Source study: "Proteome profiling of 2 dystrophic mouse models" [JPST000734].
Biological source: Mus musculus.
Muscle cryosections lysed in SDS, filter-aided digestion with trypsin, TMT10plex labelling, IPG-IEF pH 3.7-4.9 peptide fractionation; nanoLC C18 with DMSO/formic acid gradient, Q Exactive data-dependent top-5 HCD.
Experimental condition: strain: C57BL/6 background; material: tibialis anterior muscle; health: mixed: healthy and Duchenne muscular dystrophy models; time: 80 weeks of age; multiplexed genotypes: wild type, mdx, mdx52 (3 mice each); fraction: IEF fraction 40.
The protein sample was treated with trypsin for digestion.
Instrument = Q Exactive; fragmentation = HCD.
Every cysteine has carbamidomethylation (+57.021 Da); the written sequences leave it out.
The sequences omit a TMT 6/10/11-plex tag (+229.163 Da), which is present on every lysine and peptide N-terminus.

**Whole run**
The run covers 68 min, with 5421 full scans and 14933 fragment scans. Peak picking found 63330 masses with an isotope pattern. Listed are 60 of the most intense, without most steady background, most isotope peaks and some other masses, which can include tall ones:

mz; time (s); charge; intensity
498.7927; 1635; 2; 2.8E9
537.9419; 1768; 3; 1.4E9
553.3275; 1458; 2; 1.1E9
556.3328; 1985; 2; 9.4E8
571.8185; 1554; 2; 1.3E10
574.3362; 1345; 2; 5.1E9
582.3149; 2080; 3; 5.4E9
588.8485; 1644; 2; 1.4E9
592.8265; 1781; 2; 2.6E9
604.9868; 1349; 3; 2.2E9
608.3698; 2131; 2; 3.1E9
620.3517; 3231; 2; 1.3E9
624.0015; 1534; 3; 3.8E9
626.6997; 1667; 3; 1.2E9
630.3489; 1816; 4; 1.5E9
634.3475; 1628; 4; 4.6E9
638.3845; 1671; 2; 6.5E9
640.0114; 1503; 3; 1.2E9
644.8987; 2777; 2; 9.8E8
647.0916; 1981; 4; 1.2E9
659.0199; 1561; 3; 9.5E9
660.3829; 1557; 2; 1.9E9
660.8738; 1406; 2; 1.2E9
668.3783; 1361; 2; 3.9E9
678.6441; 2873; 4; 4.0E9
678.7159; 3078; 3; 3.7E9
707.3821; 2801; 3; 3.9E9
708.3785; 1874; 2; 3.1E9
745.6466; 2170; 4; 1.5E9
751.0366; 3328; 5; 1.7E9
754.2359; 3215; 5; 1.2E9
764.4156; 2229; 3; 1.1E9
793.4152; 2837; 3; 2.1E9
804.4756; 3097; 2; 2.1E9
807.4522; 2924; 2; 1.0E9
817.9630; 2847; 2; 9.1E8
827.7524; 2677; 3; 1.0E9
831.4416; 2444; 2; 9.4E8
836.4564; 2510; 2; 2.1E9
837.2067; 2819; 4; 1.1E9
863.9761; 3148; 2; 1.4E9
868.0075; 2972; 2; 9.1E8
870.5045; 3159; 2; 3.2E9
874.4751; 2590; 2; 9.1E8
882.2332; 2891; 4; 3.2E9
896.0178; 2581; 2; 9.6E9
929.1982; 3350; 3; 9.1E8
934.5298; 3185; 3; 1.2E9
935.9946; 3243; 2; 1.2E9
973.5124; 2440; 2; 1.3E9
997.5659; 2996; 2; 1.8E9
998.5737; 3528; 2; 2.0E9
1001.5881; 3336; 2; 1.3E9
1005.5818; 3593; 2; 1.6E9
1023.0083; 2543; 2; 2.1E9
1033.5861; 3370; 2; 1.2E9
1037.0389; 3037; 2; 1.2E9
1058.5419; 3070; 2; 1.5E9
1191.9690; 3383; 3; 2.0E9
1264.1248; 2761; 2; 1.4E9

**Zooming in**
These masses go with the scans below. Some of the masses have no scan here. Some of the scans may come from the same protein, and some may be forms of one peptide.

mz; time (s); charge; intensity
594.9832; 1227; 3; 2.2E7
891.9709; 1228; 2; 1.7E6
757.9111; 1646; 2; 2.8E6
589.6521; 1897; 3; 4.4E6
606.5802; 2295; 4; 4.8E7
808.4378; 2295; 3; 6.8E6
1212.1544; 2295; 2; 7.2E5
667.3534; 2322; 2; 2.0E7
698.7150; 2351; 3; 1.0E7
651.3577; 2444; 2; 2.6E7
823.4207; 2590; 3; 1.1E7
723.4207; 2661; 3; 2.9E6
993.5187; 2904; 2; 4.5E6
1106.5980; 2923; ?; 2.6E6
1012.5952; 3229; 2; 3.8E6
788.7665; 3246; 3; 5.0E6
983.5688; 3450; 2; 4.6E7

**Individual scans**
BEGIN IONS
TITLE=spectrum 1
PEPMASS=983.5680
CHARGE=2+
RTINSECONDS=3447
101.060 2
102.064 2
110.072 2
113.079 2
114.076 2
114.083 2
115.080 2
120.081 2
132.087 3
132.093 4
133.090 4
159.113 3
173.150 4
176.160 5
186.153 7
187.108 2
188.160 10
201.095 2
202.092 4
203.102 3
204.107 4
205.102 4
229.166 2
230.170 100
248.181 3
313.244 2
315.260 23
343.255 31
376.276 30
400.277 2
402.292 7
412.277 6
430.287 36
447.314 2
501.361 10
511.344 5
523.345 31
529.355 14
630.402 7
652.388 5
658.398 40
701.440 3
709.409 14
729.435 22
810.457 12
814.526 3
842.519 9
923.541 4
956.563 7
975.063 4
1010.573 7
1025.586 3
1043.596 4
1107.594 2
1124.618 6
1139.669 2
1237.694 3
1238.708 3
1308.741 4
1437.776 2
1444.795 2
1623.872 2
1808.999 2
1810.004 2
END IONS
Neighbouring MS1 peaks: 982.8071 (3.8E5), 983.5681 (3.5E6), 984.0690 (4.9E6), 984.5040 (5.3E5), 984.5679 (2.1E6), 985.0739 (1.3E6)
Candidate: LSVEALNSLTGEFK
Probability correct: 0.99
From: Creatine kinase M-type (Ckm, P07310)
Annotated peaks:
  120.081 F immonium
  159.113 int. SV-CO
  187.108 int. SV
  230.170 cleaved tag
  315.260 a1
  343.255 b1
  376.276 y1
  402.292 a2
  412.277 b2-H2O
  430.287 b2
  501.361 a3
  511.344 b3-H2O
  523.345 y2
  529.355 b3
  630.402 a4
  652.388 y3
  658.398 b4
  701.440 a5
  709.409 y4
  729.435 b5
  810.457 y5
  814.526 a6
  842.519 b6
  923.541 y6
  956.563 b7
  975.063 precursor-NH3^2
  1010.573 y7
  1025.586 b8-H2O
  1043.596 b8
  1107.594 y8-NH3
  1124.618 y8
  1237.694 y9
  1238.708 y9 13C
  1308.741 y10
  1437.776 y11
  1623.872 y13

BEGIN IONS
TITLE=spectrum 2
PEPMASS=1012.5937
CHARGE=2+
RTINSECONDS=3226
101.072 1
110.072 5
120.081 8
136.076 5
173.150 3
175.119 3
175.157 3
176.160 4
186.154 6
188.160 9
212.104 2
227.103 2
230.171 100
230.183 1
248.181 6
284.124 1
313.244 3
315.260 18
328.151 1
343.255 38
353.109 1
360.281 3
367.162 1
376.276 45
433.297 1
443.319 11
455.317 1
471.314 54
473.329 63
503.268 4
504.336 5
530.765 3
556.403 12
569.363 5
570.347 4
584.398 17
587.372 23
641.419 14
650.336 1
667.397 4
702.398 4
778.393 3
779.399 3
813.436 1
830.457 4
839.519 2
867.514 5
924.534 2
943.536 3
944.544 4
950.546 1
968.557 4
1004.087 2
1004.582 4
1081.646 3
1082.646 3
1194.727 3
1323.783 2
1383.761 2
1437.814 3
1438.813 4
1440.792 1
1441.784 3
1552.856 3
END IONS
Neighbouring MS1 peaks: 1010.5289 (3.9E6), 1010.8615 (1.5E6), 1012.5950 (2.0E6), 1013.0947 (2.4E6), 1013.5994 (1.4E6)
Candidate: LQLGPETLLQDNPK
Probability correct: 0.99
From: Alpha-methylacyl-CoA racemase (Amacr, O09174)
Annotated peaks:
  101.072 Q immonium
  212.104 int. NP
  227.103 int. PE
  230.171 cleaved tag
  284.124 int. GPE
  315.260 a1
  328.151 int. PET
  343.255 b1
  376.276 y1
  443.319 a2
  455.317 y2-H2O
  471.314 b2
  473.329 y2
  556.403 a3
  569.363 y3-H2O
  570.347 y3-NH3
  584.398 b3
  587.372 y3
  641.419 b4
  702.398 y4
  813.436 y5-NH3
  830.457 y5
  839.519 a6
  867.514 b6
  943.536 y6
  950.546 b7-H2O
  968.557 b7
  1004.087 precursor-NH3^2
  1081.646 b8
  1082.646 b8 13C
  1194.727 b9
  1383.761 y10
  1437.814 b11
  1438.813 b11 13C
  1440.792 y11

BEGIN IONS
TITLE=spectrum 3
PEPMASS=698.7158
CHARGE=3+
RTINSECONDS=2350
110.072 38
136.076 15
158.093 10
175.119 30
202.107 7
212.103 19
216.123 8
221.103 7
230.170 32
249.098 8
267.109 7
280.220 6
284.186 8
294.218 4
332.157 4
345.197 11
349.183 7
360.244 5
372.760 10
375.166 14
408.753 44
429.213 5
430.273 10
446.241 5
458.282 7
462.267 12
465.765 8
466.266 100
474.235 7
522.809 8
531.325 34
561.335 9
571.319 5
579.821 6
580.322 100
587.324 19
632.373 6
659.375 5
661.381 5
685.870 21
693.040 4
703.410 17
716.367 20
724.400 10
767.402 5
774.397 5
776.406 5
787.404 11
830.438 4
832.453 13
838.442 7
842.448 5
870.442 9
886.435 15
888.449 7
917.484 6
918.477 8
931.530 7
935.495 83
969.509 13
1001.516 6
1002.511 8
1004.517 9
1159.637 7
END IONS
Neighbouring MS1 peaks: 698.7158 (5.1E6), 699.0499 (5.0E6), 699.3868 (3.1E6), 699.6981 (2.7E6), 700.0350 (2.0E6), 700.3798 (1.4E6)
Candidate: KGGDDLDPNYVLSSR
Probability correct: 0.99
From: Creatine kinase M-type (Ckm, P07310)
Annotated peaks:
  136.076 Y immonium
  158.093 y1-NH3
  175.119 y1
  212.103 int. PN
  230.170 cleaved tag
  294.218 b1^2
  332.157 y3-NH3
  349.183 y3
  375.166 int. PNY
  408.753 b4^2
  462.267 y4
  466.266 b5^2
  474.235 int. PNYV
  522.809 b6^2
  561.335 y5
  571.319 b7-H2O^2
  580.322 b7^2
  587.324 int. PNYVL
  685.870 b9^2
  693.040 precursor-NH3^3
  724.400 y6
  767.402 b10^2
  838.442 y7
  917.484 y8-H2O
  918.477 y8-NH3
  931.530 b5
  935.495 y8
  1159.637 b7

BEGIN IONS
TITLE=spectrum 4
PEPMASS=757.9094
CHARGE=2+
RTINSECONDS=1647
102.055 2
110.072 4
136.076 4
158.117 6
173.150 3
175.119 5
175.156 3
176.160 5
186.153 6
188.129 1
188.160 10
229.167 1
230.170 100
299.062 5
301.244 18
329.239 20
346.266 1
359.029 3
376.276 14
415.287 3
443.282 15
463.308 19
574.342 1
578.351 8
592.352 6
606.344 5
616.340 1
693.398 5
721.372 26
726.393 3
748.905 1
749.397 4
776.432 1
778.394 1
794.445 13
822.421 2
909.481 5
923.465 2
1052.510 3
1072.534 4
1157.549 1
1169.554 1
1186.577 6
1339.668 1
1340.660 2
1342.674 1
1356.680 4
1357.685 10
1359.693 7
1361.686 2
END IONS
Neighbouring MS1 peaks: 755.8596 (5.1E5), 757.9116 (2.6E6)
Candidate: VNYDTTESK
Probability correct: 0.99
From: U1 small nuclear ribonucleoprotein 70 kDa (Snrnp70, Q62376)
Annotated peaks:
  102.055 E immonium
  136.076 Y immonium
  230.170 cleaved tag
  301.244 a1
  329.239 b1
  376.276 y1
  415.287 a2
  443.282 b2
  463.308 y2
  574.342 y3-H2O
  578.351 a3
  592.352 y3
  606.344 b3
  693.398 y4
  721.372 b4
  748.905 precursor-H2O^2
  749.397 precursor-NH3^2
  776.432 y5-H2O
  794.445 y5
  822.421 b5
  909.481 y6
  923.465 b6
  1052.510 b7
  1072.534 y7
  1169.554 y8-NH3
  1186.577 y8

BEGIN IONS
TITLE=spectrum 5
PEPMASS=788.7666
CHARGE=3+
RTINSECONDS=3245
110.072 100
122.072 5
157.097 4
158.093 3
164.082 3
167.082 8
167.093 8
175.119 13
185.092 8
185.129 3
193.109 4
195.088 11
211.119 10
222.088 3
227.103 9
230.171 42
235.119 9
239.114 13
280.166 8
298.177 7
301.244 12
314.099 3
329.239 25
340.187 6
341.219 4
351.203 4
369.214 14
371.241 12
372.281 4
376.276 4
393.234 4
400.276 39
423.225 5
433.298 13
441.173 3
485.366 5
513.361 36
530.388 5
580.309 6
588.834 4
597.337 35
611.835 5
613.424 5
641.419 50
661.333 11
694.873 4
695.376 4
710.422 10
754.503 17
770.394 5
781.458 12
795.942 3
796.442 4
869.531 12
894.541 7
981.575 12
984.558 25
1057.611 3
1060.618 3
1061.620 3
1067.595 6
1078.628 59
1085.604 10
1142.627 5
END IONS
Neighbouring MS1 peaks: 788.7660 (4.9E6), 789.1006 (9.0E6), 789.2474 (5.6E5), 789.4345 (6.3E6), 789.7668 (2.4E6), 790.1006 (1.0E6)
Candidate: VAIQLN[Deamidated]DTHPSLAIPELM[Oxidation]R
Probability correct: 0.85
Close rivals: VAIQLN[Deamidated]DTHPSLAIP[Oxidation]ELMR (confidence 0.10)
Localization is not certain.
From: Glycogen phosphorylase, muscle form (Pygm, Q9WUB3)
Annotated peaks (top candidate):
  110.072 H immonium
  157.097 int. PS-CO
  158.093 y1-NH3
  167.082 int. PS-H2O
  175.119 y1
  185.092 int. PS
  185.129 int. AI
  211.119 int. TH-CO
  227.103 int. PE
  230.171 cleaved tag
  235.119 int. HP
  239.114 int. TH
  280.166 int. PSL-H2O
  298.177 int. PSL
  301.244 a1
  329.239 b1
  340.187 int. IPE
  369.214 int. PSLA
  371.241 y3-CH4SO
  372.281 a2
  400.276 b2
  485.366 a3
  513.361 b3
  597.337 y5-CH4SO
  611.835 b9^2
  613.424 a4
  641.419 b4
  661.333 y5
  694.873 b11-H2O^2
  695.376 b11-H2O^2 13C
  710.422 y6-CH4SO
  754.503 b5
  781.458 y7-CH4SO
  795.942 b13^2
  796.442 b13^2 13C
  869.531 b6
  894.541 y8-CH4SO
  981.575 y9-CH4SO
  984.558 b7
  1057.611 a8
  1067.595 b8-H2O
  1078.628 y10-CH4SO
  1085.604 b8
  1142.627 y10

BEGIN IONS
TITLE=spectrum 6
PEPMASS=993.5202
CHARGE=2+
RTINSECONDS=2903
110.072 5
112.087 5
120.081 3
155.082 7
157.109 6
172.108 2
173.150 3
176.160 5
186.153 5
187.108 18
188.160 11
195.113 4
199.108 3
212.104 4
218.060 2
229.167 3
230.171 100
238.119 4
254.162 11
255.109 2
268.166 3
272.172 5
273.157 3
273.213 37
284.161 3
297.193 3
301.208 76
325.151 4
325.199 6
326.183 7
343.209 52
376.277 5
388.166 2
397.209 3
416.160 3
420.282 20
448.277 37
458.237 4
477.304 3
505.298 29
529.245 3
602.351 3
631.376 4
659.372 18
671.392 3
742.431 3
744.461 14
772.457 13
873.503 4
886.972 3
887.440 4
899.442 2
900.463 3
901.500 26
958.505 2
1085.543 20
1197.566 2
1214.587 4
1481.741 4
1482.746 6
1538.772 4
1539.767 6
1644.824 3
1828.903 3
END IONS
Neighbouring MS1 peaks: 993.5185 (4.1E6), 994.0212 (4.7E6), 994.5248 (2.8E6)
Candidate: AFGPGLEPTGCIVDRPA
Probability correct: 0.99
From: Filamin-C (Flnc, Q8VHX6)
Annotated peaks:
  112.087 R-NH3 immonium
  120.081 F immonium
  155.082 int. GP
  187.108 y2
  199.108 int. PT
  212.104 int. GPG
  218.060 int. GC
  230.171 cleaved tag
  254.162 int. RP
  268.166 int. PGL
  273.213 a1
  301.208 b1
  325.199 y3-H2O
  326.183 y3-NH3
  343.209 y3
  397.209 int. PGLE
  416.160 int. PTGC
  420.282 a2
  448.277 b2
  458.237 y4
  477.304 a3
  505.298 b3
  529.245 int. PTGCI
  602.351 b4
  631.376 a5
  659.372 b5
  744.461 a6
  772.457 b6
  873.503 a7
  887.440 y8
  900.463 b15^2
  901.500 b7
  1085.543 y10
  1197.566 y11-NH3
  1214.587 y11
  1481.741 y14
  1482.746 y14 13C
  1538.772 y15
  1539.767 y15 13C

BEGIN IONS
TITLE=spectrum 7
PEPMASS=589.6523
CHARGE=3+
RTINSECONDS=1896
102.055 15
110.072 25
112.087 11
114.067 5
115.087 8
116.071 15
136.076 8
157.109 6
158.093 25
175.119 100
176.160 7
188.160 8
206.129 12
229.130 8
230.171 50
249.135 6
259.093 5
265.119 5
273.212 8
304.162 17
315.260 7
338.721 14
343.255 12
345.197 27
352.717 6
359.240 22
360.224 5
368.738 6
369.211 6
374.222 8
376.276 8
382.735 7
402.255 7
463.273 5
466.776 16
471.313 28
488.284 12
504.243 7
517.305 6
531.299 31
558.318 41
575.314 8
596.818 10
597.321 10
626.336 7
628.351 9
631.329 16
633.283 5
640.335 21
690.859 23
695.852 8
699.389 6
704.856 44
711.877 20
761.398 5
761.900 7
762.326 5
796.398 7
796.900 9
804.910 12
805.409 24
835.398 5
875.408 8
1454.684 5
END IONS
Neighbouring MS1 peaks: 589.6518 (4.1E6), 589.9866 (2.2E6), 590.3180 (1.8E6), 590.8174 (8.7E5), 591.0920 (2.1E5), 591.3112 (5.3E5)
Candidate: DTKEEMSELAR
Probability correct: 0.99
From: Unconventional myosin-XVIIIa (Myo18a, Q9JMH9)
Annotated peaks:
  102.055 E immonium
  112.087 R-NH3 immonium
  157.109 y1-H2O
  158.093 y1-NH3
  175.119 y1
  229.130 y2-NH3
  230.171 cleaved tag
  259.093 int. EE
  345.197 b1
  359.240 y3
  402.255 b3^2
  466.776 b4^2
  488.284 y4
  531.299 b5^2
  575.314 y5
  596.818 b6^2
  597.321 b6^2 13C
  631.329 b7-H2O^2
  640.335 b7^2
  695.852 b8-H2O^2
  704.856 b8^2
  711.877 y10^2
  761.398 b9^2
  761.900 b9^2 13C
  835.398 y7

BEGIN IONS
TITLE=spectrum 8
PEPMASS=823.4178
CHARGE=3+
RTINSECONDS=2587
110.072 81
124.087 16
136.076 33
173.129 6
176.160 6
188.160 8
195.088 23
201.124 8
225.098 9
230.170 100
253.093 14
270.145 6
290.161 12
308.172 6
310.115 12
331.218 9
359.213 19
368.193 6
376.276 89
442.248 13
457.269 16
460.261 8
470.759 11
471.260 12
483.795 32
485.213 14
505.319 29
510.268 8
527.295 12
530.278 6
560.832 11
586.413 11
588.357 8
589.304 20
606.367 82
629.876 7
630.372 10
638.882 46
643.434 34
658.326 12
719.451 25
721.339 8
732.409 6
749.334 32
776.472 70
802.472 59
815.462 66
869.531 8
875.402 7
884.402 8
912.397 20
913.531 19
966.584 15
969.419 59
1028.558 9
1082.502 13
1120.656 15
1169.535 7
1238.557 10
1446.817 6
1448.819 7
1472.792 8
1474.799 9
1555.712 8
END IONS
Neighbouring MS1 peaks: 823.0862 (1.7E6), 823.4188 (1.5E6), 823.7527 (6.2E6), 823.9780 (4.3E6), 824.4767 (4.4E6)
Candidate: ETECYGLSSLADHGITEK
Probability correct: 0.99
From: Protein phosphatase 1 regulatory subunit 3A (Ppp1r3a, Q99MR9)
Annotated peaks:
  110.072 H immonium
  136.076 Y immonium
  173.129 int. LS-CO
  195.088 int. HG
  201.124 int. LS
  225.098 int. DH-CO
  230.170 cleaved tag
  253.093 int. DH
  308.172 int. HGI
  310.115 int. DHG
  331.218 a1
  359.213 b1
  376.276 y1
  442.248 b2-H2O
  457.269 y6^2
  460.261 b2
  505.319 y2
  588.357 y3-H2O
  589.304 b3
  606.367 y3
  719.451 y4
  721.339 a4
  749.334 b4
  776.472 y5
  875.402 b14^2
  884.402 a5
  912.397 b5
  913.531 y6
  969.419 b6
  1028.558 y7
  1082.502 b7
  1169.535 b8
  1238.557 b9-H2O
  1555.712 b12

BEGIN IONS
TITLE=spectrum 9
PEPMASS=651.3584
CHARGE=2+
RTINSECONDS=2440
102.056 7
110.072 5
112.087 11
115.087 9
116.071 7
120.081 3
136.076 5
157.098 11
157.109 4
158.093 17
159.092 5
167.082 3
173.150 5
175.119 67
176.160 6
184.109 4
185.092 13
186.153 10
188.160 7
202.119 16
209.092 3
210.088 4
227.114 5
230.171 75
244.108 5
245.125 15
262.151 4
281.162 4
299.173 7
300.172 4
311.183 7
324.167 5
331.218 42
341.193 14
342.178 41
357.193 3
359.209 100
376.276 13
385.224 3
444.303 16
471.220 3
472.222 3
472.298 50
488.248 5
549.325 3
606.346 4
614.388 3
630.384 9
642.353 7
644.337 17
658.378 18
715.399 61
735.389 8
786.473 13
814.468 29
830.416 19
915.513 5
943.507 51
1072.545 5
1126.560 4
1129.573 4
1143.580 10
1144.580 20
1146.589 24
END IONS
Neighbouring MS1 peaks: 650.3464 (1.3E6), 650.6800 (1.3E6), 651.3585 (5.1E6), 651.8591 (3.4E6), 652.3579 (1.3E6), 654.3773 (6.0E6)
Candidate: EIWGVEPSR
Probability correct: 0.99
From: Glycogen phosphorylase, muscle form (Pygm, Q9WUB3)
Annotated peaks:
  102.056 E immonium
  112.087 R-NH3 immonium
  157.098 int. GV
  157.109 y1-H2O
  158.093 y1-NH3
  159.092 W immonium
  167.082 int. PS-H2O
  175.119 y1
  185.092 int. PS
  230.171 cleaved tag
  244.108 int. WG
  245.125 y2-NH3
  262.151 y2
  300.172 int. IW
  331.218 a1
  341.193 y3-H2O
  342.178 y3-NH3
  357.193 int. IWG
  359.209 b1
  444.303 a2
  471.220 y4-NH3
  472.222 int. WGVE
  472.298 b2
  488.248 y4
  630.384 a3
  642.353 precursor-H2O^2
  644.337 y6
  658.378 b3
  715.399 b4
  786.473 a5
  814.468 b5
  830.416 y7
  915.513 a6
  943.507 b6

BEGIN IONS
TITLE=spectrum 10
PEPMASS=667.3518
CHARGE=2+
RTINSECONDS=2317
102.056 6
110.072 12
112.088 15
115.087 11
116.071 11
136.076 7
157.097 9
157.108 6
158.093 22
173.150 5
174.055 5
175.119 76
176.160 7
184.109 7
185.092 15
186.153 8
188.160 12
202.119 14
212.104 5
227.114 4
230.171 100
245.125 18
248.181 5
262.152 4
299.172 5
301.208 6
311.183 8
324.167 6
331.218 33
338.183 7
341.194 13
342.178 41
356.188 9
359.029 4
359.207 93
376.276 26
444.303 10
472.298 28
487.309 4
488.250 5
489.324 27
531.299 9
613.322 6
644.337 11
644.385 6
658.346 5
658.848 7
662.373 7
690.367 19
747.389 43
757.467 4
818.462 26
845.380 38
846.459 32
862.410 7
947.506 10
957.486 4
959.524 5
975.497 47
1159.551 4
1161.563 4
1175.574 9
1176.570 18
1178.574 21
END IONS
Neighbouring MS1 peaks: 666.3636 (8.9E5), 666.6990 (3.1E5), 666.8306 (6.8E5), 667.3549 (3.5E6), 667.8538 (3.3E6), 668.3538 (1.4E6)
Compared with scan 9, the neutral mass is about 31.99 Da heavier. The peaks in common include that scan's b2, y1, y2, y4 and y6. Shifted by that mass: scan 9's b3 to 690.367, b4 to 747.389, b5 to 846.459, b6 to 975.497, y7 to 862.410.
Candidate: EIW[Dioxidation]GVEPSR
Probability correct: 0.90
From: Glycogen phosphorylase, muscle form (Pygm, Q9WUB3)
Annotated peaks:
  102.056 E immonium
  112.088 R-NH3 immonium
  157.097 int. GV
  157.108 y1-H2O
  158.093 y1-NH3
  175.119 y1
  185.092 int. PS
  230.171 cleaved tag
  245.125 y2-NH3
  262.152 y2
  331.218 a1
  341.194 y3-H2O
  342.178 y3-NH3
  444.303 a2
  472.298 b2
  488.250 y4
  644.337 y6
  658.346 precursor-H2O^2
  658.848 precursor-H2O^2 13C
  662.373 a3
  690.367 b3
  747.389 b4
  818.462 a5
  845.380 y7-NH3
  846.459 b5
  862.410 y7
  947.506 a6
  957.486 b6-H2O
  975.497 b6

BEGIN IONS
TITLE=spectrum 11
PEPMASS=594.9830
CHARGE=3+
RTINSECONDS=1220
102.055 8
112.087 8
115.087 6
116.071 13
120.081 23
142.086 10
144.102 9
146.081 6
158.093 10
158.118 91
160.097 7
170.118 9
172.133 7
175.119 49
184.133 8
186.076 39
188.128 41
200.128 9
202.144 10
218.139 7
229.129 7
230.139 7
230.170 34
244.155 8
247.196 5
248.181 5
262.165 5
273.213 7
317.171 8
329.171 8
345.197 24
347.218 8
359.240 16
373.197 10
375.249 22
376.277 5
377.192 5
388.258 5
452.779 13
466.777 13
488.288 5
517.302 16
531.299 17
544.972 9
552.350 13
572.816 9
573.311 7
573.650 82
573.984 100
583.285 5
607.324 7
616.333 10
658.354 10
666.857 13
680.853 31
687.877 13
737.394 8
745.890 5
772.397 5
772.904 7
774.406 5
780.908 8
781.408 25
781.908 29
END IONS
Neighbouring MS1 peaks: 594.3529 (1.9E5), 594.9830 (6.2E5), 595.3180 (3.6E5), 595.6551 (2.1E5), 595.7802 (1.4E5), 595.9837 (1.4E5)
Relative to scan 7, this peptide measures about 15.99 Da heavier. Shared peaks include that scan's b1, b4^2, b5^2, y1, y3 and y4.
Candidate: DTKEEM[Oxidation]SELAR
Probability correct: 0.90
From: Unconventional myosin-XVIIIa (Myo18a, Q9JMH9)
Annotated peaks:
  102.055 E immonium
  112.087 R-NH3 immonium
  158.093 y1-NH3
  175.119 y1
  229.129 y2-NH3
  230.170 cleaved tag
  345.197 b1
  359.240 y3
  466.777 b4^2
  488.288 y4
  531.299 b5^2
  573.650 precursor-CH4SO^3
  573.984 precursor-CH4SO^3 13C
  658.354 y6-CH4SO

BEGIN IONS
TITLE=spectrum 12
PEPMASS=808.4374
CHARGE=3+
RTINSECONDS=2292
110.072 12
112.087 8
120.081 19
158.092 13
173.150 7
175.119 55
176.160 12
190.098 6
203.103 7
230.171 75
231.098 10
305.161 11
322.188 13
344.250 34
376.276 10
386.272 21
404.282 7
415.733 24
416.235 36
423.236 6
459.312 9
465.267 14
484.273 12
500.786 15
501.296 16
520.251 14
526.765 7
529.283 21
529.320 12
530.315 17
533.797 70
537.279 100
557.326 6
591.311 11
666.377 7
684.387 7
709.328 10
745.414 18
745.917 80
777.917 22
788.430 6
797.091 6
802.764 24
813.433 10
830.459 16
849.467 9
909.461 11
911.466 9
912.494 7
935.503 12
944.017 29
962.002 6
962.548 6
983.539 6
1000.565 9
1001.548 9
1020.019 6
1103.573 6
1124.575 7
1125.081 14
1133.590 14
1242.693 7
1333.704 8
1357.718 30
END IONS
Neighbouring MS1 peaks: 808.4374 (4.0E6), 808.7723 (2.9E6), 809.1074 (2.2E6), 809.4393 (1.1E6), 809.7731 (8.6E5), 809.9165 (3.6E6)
Candidate: RDTVEVALEDKGDNTFR
Probability correct: 0.99
From: Filamin-C (Flnc, Q8VHX6)
Annotated peaks:
  112.087 R-NH3 immonium
  120.081 F immonium
  158.092 y1-NH3
  175.119 y1
  230.171 cleaved tag
  305.161 y2-NH3
  322.188 y2
  386.272 b1
  415.733 b5^2
  423.236 y3
  465.267 b6^2
  484.273 b2-NH3
  500.786 b7^2
  501.296 b2
  520.251 y4-NH3
  530.315 int. DKG
  533.797 y7^2
  537.279 y4
  557.326 b8^2
  591.311 y8^2
  684.387 b4-NH3
  709.328 y6
  802.764 precursor-NH3^3
  813.433 b5-NH3
  830.459 b5
  912.494 b6-NH3
  935.503 b13-NH3^2
  944.017 b13^2
  962.002 y15^2
  983.539 b7-NH3
  1000.565 b7
  1242.693 b9
  1357.718 b10

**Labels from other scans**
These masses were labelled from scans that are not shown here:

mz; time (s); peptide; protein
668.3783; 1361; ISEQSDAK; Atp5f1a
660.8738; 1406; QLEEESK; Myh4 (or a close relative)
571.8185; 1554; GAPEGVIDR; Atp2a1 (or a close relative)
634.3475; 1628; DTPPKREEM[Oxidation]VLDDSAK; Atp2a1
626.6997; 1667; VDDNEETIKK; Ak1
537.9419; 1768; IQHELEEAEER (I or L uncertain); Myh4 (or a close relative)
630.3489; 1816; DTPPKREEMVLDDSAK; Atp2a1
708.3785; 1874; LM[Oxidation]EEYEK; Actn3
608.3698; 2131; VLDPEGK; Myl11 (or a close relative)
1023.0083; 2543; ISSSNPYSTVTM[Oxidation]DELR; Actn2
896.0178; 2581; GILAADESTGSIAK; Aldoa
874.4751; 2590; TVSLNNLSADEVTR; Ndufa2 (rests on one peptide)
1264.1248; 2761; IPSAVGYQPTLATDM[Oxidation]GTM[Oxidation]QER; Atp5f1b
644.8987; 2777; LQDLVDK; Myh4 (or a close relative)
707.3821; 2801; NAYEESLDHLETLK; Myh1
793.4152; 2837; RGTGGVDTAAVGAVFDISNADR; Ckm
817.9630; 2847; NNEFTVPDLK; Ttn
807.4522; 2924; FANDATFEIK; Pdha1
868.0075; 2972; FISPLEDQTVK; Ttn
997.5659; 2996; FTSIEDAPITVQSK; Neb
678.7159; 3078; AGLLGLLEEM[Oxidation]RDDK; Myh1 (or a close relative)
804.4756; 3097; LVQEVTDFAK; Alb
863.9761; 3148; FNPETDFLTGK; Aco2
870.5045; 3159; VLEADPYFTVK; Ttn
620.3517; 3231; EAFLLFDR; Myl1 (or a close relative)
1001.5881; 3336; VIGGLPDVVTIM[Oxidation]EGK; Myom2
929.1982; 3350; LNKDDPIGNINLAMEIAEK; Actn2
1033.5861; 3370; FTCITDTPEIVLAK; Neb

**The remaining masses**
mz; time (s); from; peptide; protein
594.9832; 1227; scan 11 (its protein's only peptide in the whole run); DTKEEM[Oxidation]SELAR; Myo18a (rests on one peptide)
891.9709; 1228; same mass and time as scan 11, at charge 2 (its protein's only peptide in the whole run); DTKEEM[Oxidation]SELAR; Myo18a (rests on one peptide)
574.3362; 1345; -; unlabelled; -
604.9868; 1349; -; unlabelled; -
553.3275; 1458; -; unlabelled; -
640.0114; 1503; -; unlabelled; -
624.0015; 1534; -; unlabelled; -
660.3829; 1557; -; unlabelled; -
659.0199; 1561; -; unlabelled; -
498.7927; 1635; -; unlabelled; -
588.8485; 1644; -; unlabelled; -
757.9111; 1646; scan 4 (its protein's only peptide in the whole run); VNYDTTESK; Snrnp70 (rests on one peptide)
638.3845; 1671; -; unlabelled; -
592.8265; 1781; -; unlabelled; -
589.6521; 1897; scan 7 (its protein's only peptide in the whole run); DTKEEMSELAR; Myo18a (rests on one peptide)
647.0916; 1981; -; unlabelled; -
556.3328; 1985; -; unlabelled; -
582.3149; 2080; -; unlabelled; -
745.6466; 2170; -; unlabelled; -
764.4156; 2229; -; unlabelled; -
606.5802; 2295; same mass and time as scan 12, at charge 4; RDTVEVALEDKGDNTFR; Flnc
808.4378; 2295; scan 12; RDTVEVALEDKGDNTFR; Flnc
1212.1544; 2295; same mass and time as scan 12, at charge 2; RDTVEVALEDKGDNTFR; Flnc
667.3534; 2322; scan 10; EIW[Dioxidation]GVEPSR; Pygm
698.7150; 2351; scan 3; KGGDDLDPNYVLSSR; Ckm
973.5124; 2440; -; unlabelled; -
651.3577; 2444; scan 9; EIWGVEPSR; Pygm
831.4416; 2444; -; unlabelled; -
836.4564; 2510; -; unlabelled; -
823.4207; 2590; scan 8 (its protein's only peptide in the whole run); ETECYGLSSLADHGITEK; Ppp1r3a (rests on one peptide)
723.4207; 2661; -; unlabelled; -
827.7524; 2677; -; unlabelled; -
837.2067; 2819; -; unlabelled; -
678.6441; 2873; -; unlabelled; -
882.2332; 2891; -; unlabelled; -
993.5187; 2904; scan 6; AFGPGLEPTGCIVDRPA; Flnc
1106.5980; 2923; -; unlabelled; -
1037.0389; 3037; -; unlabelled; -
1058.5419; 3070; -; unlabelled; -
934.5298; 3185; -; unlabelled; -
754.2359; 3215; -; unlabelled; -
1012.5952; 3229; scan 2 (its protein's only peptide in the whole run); LQLGPETLLQDNPK; Amacr (rests on one peptide)
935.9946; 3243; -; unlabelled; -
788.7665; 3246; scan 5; VAIQLN[Deamidated]DTHPSLAIPELM[Oxidation]R (site uncertain); Pygm
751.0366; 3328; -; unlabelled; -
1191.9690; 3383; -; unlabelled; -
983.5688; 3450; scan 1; LSVEALNSLTGEFK; Ckm
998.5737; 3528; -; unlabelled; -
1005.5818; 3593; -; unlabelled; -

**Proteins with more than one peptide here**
- Scans 1 and 3: 2 peptides of Creatine kinase M-type (Ckm, P07310). These scans cover residues 116-130 and 157-170 of its 381 residues.
- Scans 5, 9 and 10: 2 peptides of Glycogen phosphorylase, muscle form (Pygm, Q9WUB3). These scans cover residues 334-352 and 824-832 of its 842 residues.
- Scans 6 and 12: 2 peptides of Filamin-C (Flnc, Q8VHX6). These scans cover residues 422-438 and 673-689 of its 2726 residues.